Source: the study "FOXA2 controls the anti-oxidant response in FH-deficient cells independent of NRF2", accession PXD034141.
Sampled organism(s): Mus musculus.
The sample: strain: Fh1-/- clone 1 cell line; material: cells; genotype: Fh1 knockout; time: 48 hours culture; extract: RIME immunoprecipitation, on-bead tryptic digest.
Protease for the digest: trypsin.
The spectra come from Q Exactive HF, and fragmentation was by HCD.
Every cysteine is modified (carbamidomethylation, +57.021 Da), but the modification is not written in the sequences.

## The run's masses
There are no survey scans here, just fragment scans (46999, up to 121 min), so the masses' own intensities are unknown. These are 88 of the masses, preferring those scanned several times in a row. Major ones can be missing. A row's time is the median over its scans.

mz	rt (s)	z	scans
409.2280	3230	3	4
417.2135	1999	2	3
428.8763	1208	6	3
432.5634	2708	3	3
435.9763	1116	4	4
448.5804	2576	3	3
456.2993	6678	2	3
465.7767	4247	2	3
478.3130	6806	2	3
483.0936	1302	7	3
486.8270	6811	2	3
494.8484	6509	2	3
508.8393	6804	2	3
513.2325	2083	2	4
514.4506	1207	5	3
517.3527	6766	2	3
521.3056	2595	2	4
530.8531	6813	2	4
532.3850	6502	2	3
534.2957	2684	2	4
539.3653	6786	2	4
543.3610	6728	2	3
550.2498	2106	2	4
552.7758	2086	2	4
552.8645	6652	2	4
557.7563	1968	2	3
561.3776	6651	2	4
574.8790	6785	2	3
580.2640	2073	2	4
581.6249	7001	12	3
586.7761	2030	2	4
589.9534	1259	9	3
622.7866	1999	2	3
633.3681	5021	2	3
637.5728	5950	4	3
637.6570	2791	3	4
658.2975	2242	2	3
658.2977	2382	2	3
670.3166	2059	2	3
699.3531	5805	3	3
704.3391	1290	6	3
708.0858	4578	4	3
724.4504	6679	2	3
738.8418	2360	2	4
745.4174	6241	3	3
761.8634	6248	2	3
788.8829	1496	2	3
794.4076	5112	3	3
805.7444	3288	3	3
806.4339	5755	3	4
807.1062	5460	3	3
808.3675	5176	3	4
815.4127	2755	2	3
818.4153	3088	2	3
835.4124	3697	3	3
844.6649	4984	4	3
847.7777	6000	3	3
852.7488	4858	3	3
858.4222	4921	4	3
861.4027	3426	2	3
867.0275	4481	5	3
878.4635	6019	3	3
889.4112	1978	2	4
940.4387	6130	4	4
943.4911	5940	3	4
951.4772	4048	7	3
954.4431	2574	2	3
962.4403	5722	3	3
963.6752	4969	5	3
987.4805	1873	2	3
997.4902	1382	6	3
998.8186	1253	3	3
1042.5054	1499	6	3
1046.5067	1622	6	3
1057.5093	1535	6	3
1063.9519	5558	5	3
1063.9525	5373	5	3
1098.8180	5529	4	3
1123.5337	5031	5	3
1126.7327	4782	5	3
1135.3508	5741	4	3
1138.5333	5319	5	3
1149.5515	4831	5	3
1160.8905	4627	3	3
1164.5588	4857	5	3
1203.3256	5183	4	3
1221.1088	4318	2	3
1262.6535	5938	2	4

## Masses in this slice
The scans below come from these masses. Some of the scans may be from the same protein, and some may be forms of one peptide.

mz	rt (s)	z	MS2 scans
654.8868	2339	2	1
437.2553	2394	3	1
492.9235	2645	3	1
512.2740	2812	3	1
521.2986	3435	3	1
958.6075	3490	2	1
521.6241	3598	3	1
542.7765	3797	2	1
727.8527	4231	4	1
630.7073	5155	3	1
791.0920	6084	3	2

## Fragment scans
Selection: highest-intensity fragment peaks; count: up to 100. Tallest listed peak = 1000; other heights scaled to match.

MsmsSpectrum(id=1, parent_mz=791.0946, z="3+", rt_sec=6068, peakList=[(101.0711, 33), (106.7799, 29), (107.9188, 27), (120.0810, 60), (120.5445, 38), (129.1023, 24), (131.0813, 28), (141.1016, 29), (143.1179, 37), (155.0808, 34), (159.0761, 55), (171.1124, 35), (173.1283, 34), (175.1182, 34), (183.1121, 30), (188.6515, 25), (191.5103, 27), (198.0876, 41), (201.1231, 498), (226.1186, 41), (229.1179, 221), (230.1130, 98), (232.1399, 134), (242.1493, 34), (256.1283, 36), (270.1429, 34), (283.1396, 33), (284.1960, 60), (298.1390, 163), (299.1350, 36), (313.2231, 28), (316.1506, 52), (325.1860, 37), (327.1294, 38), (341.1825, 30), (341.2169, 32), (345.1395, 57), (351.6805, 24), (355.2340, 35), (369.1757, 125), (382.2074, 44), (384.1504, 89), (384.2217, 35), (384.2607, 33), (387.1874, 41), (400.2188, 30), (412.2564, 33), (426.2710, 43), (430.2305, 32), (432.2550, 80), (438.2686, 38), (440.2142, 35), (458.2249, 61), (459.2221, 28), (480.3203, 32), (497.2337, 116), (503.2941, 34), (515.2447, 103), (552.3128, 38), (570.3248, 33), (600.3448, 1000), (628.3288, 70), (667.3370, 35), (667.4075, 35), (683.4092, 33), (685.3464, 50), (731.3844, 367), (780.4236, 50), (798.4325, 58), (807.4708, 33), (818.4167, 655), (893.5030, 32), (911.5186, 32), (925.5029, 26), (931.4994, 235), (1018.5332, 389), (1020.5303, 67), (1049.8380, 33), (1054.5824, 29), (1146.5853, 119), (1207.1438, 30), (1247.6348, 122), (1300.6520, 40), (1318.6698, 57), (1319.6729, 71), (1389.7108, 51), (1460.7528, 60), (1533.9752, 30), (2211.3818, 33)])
Annotated peaks:
- 600.3448: y(6)
- 818.4167: y(8)
- 201.1231: a(2)
- 1018.5332: y(10)
- 731.3844: y(7)
- 931.4994: y(9)
- 229.1179: b(2)
- 298.1390: b(3)-18
- 232.1399: y(2)
- 369.1757: b(4)-18
- 1247.6348: y(12)
- 1146.5853: y(11)
- 497.2337: b(6)-18
- 515.2447: b(6)
- 230.1130: int TQ
- 432.2550: y(4)
- 1319.6729: y(13) isotope
- 628.3288: b(7)
- 458.2249: b(5)
- 1460.7528: y(15)
- 284.1960: int IGL
- 798.4325: b(9)
- 1318.6698: y(13)
- 159.0761: int SA
- 316.1506: b(3)
- 1389.7108: y(14)
- 685.3464: b(8)
- 780.4236: b(9)-18
- 387.1874: b(4)
- 143.1179: int GI-28
- 256.1283: int PAS
- 667.3370: b(8)-18
- 440.2142: b(5)-18
- 171.1124: int GI
- 355.2340: int GLLA
- 175.1182: y(1)
- 503.2941: y(5)
- 242.1493: int AGI
- 101.0711: imm. Q
- 893.5030: b(10)-18
- 911.5186: b(10)
- 341.2169: int GIGL
- 430.2305: a(5)
- 131.0813: int SA-28
Best match: DLSAAGIGLLAAATQSLSMPASLGR
Posterior probability: 99%

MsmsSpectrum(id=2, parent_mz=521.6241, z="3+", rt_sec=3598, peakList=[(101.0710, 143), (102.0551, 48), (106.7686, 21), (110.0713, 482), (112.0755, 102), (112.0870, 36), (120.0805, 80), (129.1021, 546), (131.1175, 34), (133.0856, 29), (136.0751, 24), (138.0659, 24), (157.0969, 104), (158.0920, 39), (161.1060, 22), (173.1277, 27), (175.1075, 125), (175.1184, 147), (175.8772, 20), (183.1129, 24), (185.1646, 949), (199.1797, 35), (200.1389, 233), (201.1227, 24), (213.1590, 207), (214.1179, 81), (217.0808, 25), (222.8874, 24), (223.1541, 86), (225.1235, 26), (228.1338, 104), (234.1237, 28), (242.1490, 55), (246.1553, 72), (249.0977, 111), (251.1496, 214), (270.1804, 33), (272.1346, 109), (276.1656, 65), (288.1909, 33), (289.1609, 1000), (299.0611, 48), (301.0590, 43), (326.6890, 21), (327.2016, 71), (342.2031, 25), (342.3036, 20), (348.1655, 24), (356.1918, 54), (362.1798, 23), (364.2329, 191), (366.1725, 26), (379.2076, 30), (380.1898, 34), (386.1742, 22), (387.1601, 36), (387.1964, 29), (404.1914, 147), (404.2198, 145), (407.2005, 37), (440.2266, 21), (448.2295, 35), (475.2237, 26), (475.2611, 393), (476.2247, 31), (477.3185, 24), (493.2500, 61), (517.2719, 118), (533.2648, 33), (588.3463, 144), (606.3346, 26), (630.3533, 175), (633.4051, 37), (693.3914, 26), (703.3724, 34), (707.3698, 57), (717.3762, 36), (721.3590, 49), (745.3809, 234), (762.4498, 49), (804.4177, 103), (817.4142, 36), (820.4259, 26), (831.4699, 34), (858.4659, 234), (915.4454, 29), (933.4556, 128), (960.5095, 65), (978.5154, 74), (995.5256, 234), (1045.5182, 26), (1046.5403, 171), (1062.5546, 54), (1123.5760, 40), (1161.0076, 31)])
Annotated peaks:
- 289.1609: y(2)
- 185.1646: a(2)
- 110.0713: imm. H
- 745.3809: y(6)
- 995.5256: y(8)
- 858.4659: y(7)
- 200.1389: int NL-28
- 251.1496: int HL
- 213.1590: b(2)
- 630.3533: y(5)
- 404.1914: y(3)
- 175.1184: y(1)
- 101.0710: imm. Q
- 517.2719: y(4)
- 272.1346: y(2)-17
- 228.1338: int NL
- 223.1541: int HL-28
- 214.1179: int VN
- 327.2016: b(3)
- 493.2500: int NLQH
- 242.1490: int LQ
- 356.1918: int NLQ
- 1123.5760: y(9)
- 158.0920: y(1)-17
- 112.0870: imm. R-17
- 387.1601: y(3)-17
- 379.2076: int LQH
- 342.2031: int LDL
- 386.1742: y(3)-18
Best match: LVNLQHLDLLN[Deamidated]NR
Posterior probability: 99%

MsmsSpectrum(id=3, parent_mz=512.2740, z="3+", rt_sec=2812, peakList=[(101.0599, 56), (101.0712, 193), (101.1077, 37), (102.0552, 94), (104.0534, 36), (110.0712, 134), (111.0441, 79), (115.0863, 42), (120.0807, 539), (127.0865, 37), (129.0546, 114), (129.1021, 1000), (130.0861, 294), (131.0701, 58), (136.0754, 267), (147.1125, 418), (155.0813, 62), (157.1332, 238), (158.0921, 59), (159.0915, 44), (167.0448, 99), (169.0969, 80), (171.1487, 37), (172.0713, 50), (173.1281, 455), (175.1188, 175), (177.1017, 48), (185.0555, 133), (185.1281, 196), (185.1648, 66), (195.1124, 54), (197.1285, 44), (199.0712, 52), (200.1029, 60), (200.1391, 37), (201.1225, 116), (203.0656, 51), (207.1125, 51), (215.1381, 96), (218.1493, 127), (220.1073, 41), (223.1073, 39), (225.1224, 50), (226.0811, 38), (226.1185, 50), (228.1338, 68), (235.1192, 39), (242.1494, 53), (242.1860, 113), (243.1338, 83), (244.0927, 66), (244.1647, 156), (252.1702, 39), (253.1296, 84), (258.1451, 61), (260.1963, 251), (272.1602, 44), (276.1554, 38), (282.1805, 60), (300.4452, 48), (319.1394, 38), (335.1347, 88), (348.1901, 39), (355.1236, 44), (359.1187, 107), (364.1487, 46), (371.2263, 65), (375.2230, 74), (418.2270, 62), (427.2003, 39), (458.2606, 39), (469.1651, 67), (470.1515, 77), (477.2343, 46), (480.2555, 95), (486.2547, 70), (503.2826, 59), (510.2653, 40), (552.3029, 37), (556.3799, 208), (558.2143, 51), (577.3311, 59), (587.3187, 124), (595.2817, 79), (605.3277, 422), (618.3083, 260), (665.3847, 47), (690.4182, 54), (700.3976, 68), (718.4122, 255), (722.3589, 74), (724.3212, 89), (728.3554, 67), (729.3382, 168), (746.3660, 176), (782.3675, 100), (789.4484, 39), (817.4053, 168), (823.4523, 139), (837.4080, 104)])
Annotated peaks:
- 129.1021: y(1)-18
- 120.0807: imm. F
- 605.3277: b(5)
- 147.1125: y(1)
- 130.0861: y(1)-17
- 618.3083: y(5)
- 718.4122: b(6)
- 260.1963: y(2)
- 101.0712: imm. Q
- 746.3660: y(6)
- 817.4053: y(7)
- 729.3382: y(6)-17
- 587.3187: b(5)-18
- 242.1860: b(2)
- 359.1187: int DQD
- 102.0552: imm. E
- 375.2230: y(3)
- 486.2547: y(4)-17
- 700.3976: b(6)-18
- 728.3554: y(6)-18
- 371.2263: b(3)
- 577.3311: a(5)
- 503.2826: y(4)
- 690.4182: a(6)
- 477.2343: int LESF
- 364.1487: int ESF
- 348.1901: int SFL
- 458.2606: b(4)
- 789.4484: b(7)
- 101.1077: a(1)
Best match: KLESFLAQDQDLK
Posterior probability: 99%

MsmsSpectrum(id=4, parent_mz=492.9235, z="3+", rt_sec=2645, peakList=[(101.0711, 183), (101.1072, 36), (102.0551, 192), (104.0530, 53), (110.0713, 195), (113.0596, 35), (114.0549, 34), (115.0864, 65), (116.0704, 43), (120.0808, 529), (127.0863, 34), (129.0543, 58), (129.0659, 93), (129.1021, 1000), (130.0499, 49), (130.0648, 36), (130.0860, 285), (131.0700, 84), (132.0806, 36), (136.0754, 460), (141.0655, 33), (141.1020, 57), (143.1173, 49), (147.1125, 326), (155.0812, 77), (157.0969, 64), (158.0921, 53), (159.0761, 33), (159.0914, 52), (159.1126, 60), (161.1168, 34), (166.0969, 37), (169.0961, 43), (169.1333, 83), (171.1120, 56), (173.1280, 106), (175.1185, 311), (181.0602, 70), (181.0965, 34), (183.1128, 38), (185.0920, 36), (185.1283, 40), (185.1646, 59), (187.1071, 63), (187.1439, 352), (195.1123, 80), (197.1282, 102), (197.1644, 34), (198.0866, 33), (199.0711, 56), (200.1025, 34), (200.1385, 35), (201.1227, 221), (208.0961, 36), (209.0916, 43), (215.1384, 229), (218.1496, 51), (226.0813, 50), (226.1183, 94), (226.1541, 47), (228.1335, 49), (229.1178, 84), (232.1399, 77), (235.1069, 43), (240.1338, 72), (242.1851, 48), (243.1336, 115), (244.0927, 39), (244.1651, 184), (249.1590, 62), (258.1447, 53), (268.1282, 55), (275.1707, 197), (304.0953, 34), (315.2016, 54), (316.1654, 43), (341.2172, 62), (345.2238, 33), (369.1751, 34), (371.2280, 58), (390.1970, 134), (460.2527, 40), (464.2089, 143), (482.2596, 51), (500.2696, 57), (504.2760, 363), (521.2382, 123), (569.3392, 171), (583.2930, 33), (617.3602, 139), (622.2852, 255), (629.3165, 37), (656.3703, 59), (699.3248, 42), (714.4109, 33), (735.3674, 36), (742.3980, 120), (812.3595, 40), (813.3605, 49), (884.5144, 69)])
Annotated peaks:
- 129.1021: y(1)-18
- 147.1125: y(1)
- 130.0860: y(1)-17
- 622.2852: y(6)
- 215.1384: a(2)
- 201.1227: y(2)-17
- 275.1707: y(3)
- 102.0551: imm. E
- 390.1970: y(4)
- 521.2382: y(5)
- 742.3980: b(6)
- 243.1336: b(2)
- 371.2280: b(3)
- 500.2696: int EKLE
- 104.0530: imm. M
- 258.1447: y(3)-17
- 218.1496: y(2)
- 244.0927: int DGA
- 101.1072: imm. K
- 735.3674: y(7)
- 200.1385: y(2)-18
- 304.0953: int MDG
Best match: LEKLEEITMDGAK
Posterior probability: 98%

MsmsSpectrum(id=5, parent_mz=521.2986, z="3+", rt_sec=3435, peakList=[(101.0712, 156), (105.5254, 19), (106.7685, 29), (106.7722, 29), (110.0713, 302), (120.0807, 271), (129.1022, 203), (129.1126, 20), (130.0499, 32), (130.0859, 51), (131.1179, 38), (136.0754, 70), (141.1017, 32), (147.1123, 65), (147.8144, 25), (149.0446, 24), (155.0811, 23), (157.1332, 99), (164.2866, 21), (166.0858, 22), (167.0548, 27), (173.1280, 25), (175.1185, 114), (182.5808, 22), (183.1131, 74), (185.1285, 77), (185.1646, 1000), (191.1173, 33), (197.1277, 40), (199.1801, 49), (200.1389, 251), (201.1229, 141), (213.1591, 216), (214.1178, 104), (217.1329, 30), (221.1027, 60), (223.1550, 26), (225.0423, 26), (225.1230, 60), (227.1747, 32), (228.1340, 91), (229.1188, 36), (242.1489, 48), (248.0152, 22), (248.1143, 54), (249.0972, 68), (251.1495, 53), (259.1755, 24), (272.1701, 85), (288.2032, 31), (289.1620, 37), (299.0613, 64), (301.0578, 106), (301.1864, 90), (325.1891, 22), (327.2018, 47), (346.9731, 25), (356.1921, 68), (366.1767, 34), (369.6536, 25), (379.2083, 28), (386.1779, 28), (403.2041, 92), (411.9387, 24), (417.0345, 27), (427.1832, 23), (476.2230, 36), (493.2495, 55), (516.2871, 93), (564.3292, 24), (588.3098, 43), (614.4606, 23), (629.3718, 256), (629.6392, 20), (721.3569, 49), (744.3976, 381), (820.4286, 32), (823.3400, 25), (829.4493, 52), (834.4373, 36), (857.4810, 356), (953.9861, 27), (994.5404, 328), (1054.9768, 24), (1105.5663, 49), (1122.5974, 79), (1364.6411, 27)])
Against scan 2, the neutral mass is about 0.98 Da lighter. Recurring here: that scan's b(2), b(3), y(1) and y(2). Moved by the same mass: scan 2's y(3) to 403.2041, y(4) to 516.2871, y(5) to 629.3718, y(6) to 744.3976, y(7) to 857.4810.
Annotated peaks:
- 185.1646: a(2)
- 744.3976: y(6)
- 857.4810: y(7)
- 994.5404: y(8)
- 110.0713: imm. H
- 629.3718: y(5)
- 200.1389: int NL-28
- 213.1591: b(2)
- 101.0712: imm. Q
- 201.1229: int LD-28
- 175.1185: y(1)
- 214.1178: int VN
- 516.2871: y(4)
- 403.2041: y(3)
- 228.1340: int NL
- 1122.5974: y(9)
- 356.1921: int NLQ
- 493.2495: int NLQH
- 251.1495: int HL
- 199.1801: int LL-28
- 1105.5663: y(9)-17
- 242.1489: int LQ
- 327.2018: b(3)
- 289.1620: y(2)
- 229.1188: int LD
- 366.1767: int HLD
- 227.1747: int LL
- 379.2083: int LQH
- 386.1779: y(3)-17
- 223.1550: int HL-28
- 129.1126: imm. R
Best match: LVNLQHLDLLNNR
Posterior probability: 99%

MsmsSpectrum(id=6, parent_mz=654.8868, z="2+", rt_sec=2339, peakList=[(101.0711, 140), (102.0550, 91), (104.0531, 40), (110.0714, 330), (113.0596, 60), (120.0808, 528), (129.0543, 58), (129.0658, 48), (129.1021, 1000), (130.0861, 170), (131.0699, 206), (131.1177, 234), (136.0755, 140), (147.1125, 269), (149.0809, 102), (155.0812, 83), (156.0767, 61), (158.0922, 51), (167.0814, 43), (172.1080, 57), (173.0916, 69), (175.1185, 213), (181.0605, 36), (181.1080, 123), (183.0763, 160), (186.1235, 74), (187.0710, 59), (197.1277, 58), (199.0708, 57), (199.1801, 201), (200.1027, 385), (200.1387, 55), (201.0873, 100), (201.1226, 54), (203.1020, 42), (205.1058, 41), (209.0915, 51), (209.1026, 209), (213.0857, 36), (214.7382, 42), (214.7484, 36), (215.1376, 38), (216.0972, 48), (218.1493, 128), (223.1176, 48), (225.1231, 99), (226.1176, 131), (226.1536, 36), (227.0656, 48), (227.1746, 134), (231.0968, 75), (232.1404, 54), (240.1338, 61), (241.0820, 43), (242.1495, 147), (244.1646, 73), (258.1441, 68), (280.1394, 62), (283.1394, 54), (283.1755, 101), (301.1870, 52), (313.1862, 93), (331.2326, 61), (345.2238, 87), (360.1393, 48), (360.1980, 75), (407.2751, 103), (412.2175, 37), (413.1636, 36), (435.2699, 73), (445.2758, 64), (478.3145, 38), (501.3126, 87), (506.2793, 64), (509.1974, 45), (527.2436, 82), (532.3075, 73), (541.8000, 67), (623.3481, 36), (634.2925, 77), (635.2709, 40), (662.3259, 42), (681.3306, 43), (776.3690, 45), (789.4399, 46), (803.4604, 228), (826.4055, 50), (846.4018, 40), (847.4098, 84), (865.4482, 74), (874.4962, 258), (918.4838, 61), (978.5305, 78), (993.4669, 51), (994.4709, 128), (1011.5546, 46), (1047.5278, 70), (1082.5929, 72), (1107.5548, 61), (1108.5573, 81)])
Annotated peaks:
- 129.1021: y(1)-18
- 110.0714: imm. H
- 147.1125: y(1)
- 874.4962: y(9)
- 803.4604: y(8)
- 199.1801: a(2)
- 130.0861: y(1)-17
- 227.1746: b(2)
- 218.1493: y(2)
- 407.2751: a(4)
- 978.5305: b(10)
- 435.2699: b(4)
- 1082.5929: y(11)
- 258.1441: int GSL
- 541.8000: y(11)^2
- 506.2793: y(10)^2
- 445.2758: y(4)
- 280.1394: int AHA
- 240.1338: int GSL-18
- 331.2326: y(3)
- 200.1387: y(2)-18
- 201.1226: y(2)-17
- 216.0972: int AGS
- 1011.5546: y(10)
Best match: LIAHAGSLTNLAK
Posterior probability: 99%
Probably co-isolated: AQIFANSVDNAR, 2+, precursor 653.33. Ions: y(1) 175.1185, b(2) 200.1027, b(3) 313.1862, y(3) 360.1980, y(8) 846.4018, y(9) 993.4669

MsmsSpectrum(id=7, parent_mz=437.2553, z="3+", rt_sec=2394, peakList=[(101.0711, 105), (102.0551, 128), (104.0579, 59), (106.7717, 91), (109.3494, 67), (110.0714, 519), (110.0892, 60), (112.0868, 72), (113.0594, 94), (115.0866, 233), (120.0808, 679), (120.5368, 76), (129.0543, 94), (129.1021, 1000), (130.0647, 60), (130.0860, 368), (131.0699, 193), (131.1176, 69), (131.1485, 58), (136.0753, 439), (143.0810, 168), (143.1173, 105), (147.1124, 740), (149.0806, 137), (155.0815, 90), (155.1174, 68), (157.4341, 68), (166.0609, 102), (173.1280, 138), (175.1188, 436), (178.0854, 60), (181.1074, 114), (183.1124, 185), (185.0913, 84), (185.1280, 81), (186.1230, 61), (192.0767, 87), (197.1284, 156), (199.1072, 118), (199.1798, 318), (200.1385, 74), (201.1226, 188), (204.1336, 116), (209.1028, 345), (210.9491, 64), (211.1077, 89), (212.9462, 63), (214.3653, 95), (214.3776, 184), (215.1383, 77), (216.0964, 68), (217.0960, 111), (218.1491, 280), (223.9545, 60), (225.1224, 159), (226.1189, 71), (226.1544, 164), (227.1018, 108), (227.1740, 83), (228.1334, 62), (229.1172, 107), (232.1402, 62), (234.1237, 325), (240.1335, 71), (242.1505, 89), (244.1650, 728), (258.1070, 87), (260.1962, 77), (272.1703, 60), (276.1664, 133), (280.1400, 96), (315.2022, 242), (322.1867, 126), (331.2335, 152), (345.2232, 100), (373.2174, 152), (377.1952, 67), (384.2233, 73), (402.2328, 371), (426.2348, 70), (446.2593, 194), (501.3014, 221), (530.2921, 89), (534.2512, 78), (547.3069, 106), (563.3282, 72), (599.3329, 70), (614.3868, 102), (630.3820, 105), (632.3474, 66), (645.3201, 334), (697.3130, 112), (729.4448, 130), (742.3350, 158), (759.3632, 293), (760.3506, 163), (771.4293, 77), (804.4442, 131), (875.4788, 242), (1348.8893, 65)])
Relative to scan 6, the neutral mass is about 0.99 Da heavier. The peaks in common include that scan's b(2), y(1), y(2) and y(3). Shifted by that mass: scan 6's y(4) to 446.2593, y(8) to 804.4442, y(9) to 875.4788.
Annotated peaks:
- 129.1021: y(1)-18
- 147.1124: y(1)
- 110.0714: imm. H
- 130.0860: y(1)-17
- 199.1798: a(2)
- 218.1491: y(2)
- 875.4788: y(9)
- 446.2593: y(4)
- 201.1226: y(2)-17
- 373.2174: b(8)-18^2
- 331.2335: y(3)
- 804.4442: y(8)
- 322.1867: y(6)-17^2
- 547.3069: y(5)
- 280.1400: int AHA
- 227.1740: b(2)
- 200.1385: y(2)-18
- 563.3282: b(6)
- 216.0964: int AGS
- 632.3474: b(7)-18
Best match: LIAHAGSLTN[Deamidated]LAK
Posterior probability: 99%

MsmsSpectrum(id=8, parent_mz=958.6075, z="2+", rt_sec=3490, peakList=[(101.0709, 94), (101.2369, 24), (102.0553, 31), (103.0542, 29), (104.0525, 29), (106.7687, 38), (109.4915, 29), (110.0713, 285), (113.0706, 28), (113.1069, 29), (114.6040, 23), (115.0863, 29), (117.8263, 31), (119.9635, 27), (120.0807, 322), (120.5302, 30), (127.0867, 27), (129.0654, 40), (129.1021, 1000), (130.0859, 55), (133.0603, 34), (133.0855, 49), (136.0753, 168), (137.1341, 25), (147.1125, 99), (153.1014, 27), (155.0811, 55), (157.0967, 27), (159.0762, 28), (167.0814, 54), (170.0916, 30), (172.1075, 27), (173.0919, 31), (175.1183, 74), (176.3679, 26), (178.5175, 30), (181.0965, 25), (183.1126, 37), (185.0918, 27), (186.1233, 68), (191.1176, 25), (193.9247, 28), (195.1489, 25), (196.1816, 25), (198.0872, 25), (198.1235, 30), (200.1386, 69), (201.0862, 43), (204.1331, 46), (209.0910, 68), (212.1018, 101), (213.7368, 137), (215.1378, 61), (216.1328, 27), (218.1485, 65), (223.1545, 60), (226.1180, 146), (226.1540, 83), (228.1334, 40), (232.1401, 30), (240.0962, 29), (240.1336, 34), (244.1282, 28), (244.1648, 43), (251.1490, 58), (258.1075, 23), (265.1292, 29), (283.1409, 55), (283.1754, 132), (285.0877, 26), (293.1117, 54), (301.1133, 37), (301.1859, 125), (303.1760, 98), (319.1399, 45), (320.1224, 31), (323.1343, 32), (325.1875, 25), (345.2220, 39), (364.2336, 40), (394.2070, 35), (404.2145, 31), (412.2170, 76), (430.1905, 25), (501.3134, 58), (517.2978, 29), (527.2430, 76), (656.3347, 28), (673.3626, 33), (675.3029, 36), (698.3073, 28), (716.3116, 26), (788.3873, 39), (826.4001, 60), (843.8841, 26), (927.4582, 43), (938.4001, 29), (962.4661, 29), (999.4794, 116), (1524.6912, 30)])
Annotated peaks: nothing assigned
Best match: no reliable match

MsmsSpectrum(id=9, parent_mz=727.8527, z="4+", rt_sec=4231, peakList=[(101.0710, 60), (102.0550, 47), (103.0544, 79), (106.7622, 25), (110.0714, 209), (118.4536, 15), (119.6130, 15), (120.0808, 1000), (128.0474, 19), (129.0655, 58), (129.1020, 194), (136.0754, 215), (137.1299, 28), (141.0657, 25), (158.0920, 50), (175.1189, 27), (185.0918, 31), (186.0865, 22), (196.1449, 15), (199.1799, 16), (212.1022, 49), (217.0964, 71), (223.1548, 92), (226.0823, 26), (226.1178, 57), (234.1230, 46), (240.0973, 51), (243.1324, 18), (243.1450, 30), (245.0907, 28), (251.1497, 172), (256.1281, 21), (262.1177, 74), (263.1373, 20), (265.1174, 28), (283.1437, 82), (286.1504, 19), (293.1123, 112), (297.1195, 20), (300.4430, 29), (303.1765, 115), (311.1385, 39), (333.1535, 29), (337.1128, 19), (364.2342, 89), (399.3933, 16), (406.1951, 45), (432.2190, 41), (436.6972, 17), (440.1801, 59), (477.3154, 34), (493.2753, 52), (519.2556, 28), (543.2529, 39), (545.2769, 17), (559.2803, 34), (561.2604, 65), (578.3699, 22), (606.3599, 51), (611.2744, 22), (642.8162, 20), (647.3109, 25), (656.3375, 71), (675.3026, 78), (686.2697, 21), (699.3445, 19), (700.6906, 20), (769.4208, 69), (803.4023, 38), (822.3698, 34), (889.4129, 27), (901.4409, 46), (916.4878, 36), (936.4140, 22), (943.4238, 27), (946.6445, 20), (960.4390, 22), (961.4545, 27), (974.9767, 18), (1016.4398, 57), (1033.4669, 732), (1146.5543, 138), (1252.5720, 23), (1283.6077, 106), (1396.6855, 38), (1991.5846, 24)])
Annotated peaks:
- 120.0808: imm. F
- 1033.4669: y(8)
- 136.0754: imm. Y
- 110.0714: imm. H
- 251.1497: int LH
- 1146.5543: y(9)
- 303.1765: y(2)
- 293.1123: int YE
- 1283.6077: y(10)
- 223.1548: int LH-28
- 364.2342: int ILH
- 283.1437: int FY-28
- 675.3026: y(5)
- 262.1177: b(2)
- 561.2604: y(4)
- 101.0710: imm. Q
- 440.1801: int FYE
- 1016.4398: y(8)-17
- 493.2753: int EILH
- 158.0920: y(1)-17
- 212.1022: int PN
- 102.0550: imm. E
- 234.1230: a(2)
- 901.4409: y(14)^2
- 406.1951: int YEI
- 432.2190: y(3)
- 543.2529: y(4)-18
- 311.1385: int FY
- 1396.6855: y(11)
- 822.3698: y(6)
- 477.3154: int ILHL
- 243.1450: int NK
- 333.1535: int NAF
- 265.1174: int YE-28
- 519.2556: b(4)
- 245.0907: b(2)-17
- 943.4238: b(8)-17
- 889.4129: b(7)
- 175.1189: y(1)
- 647.3109: b(5)
- 1252.5720: b(10)-18
- 186.0865: int NA
- 936.4140: y(7)
- 286.1504: y(2)-17
- 243.1324: int EI
- 974.9767: y(15)^2
- 436.6972: b(7)-17^2
Best match: FNKEQQNAFYEILHLPNFNEEQR
Posterior probability: 75%
Runners-up: other (25%)

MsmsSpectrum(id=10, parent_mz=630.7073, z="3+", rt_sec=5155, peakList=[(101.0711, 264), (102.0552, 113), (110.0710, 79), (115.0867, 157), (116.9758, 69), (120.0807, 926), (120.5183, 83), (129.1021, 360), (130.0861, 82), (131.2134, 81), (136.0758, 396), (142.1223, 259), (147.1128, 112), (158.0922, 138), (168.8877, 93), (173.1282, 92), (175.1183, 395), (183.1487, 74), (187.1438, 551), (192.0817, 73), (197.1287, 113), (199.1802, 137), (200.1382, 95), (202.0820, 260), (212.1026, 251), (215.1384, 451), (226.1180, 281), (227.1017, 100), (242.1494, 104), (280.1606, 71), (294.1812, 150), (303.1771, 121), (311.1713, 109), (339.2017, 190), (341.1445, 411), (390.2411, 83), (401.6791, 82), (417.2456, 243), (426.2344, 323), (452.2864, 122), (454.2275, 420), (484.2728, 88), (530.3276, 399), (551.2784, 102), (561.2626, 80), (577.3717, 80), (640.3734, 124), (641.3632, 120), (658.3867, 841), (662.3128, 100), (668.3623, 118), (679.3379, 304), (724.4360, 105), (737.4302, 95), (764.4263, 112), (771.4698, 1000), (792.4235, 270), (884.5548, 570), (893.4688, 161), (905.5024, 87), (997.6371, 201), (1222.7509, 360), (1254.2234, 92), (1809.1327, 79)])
Annotated peaks:
- 771.4698: y(5)
- 658.3867: y(4)
- 884.5548: y(6)
- 187.1438: a(2)
- 215.1384: b(2)
- 454.2275: int PENL
- 341.1445: int PEN
- 530.3276: y(3)
- 175.1183: y(1)
- 1222.7509: y(9)
- 679.3379: int PENLPQ
- 226.1180: int PQ
- 101.0711: imm. Q
- 417.2456: y(2)
- 997.6371: y(7)
- 339.2017: int LPQ
- 893.4688: b(8)
- 294.1812: b(3)-18
- 158.0922: y(1)-17
- 640.3734: y(4)-18
- 452.2864: int LPQI
- 641.3632: y(4)-17
- 668.3623: b(6)
- 197.1287: b(2)-18
- 102.0552: imm. E
- 242.1494: int QI
- 551.2784: int PENLP
- 227.1017: int PE
- 484.2728: int QLK[Glutaryl]
Best match: ITPENLPQILLQLK[Glutaryl]R
Posterior probability: 90%

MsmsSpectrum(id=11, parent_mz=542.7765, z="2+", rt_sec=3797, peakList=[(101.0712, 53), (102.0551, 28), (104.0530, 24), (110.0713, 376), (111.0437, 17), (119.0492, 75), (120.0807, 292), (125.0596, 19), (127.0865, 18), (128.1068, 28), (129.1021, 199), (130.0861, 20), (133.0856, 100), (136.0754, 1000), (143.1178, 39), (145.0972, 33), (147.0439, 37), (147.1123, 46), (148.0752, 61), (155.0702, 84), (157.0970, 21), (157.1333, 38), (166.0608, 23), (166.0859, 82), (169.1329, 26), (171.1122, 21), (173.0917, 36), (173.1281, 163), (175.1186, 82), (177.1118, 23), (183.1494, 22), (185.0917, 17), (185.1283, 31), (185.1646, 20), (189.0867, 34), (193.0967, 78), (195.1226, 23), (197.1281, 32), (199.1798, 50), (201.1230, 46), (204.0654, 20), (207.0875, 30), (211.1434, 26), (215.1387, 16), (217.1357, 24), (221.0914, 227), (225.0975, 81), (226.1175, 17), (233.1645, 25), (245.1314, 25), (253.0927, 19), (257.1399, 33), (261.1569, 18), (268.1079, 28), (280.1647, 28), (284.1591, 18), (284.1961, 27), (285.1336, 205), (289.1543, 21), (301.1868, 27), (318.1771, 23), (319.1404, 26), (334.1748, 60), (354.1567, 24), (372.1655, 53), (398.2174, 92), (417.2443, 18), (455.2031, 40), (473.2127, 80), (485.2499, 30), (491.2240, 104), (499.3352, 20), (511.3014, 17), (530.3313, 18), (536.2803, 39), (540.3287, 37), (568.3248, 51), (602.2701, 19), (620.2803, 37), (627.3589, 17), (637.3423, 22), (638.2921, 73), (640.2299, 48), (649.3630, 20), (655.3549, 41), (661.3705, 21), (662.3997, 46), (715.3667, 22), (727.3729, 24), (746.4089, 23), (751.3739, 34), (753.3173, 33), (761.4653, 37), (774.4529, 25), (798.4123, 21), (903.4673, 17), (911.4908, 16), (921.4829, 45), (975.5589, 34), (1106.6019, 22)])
Annotated peaks:
- 136.0754: imm. Y
- 110.0713: imm. H
- 120.0807: imm. F
- 221.0914: b(2)
- 285.1336: int FH
- 491.2240: y(4)
- 398.2174: int IFH
- 166.0859: y(1)
- 225.0975: int HS
- 473.2127: y(4)-18
- 193.0967: a(2)
- 638.2921: y(5)
- 148.0752: y(1)-18
- 334.1748: b(3)
- 372.1655: int FHS
- 921.4829: y(8)
- 143.1178: int GL-28
- 620.2803: y(5)-18
- 751.3739: y(6)
- 189.0867: int ST
- 257.1399: int FH-28
- 207.0875: int HS-18
- 485.2499: int IFHS
- 284.1961: int GLI
- 233.1645: int IF-28
- 354.1567: int FHS-18
- 171.1122: int GL
- 261.1569: int IF
- 903.4673: y(8)-18
- 511.3014: int LIFH
Best match: YGLIFHSTF
Posterior probability: 99%

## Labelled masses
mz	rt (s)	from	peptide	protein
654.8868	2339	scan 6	LIAHAGSLTNLAK	Nop56
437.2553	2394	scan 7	LIAHAGSLTN[Deamidated]LAK	Nop56
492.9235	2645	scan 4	LEKLEEITMDGAK	Nop56
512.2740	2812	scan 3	KLESFLAQDQDLK	Ddx10
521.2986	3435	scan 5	LVNLQHLDLLNNR	Lrrc59
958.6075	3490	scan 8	unknown	-
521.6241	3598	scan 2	LVNLQHLDLLN[Deamidated]NR	Lrrc59
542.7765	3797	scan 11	YGLIFHSTF	Nop56
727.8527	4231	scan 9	FNKEQQNAFYEILHLPNFNEEQR (uncertain)	-
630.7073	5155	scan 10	ITPENLPQILLQLK[Glutaryl]R	Matr3
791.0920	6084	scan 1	DLSAAGIGLLAAATQSLSMPASLGR	Matr3

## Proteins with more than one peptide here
- Scans 1 and 10: 2 peptides of Matrin-3 (Matr3, Q8K310). These scans cover residues 20-44 and 133-147 of its 846 residues.
- Scans 4, 6, 7 and 11: 3 peptides of Nucleolar protein 56 (Nop56, Q9D6Z1). These scans cover residues 228-240, 308-320 and 348-356 of its 580 residues.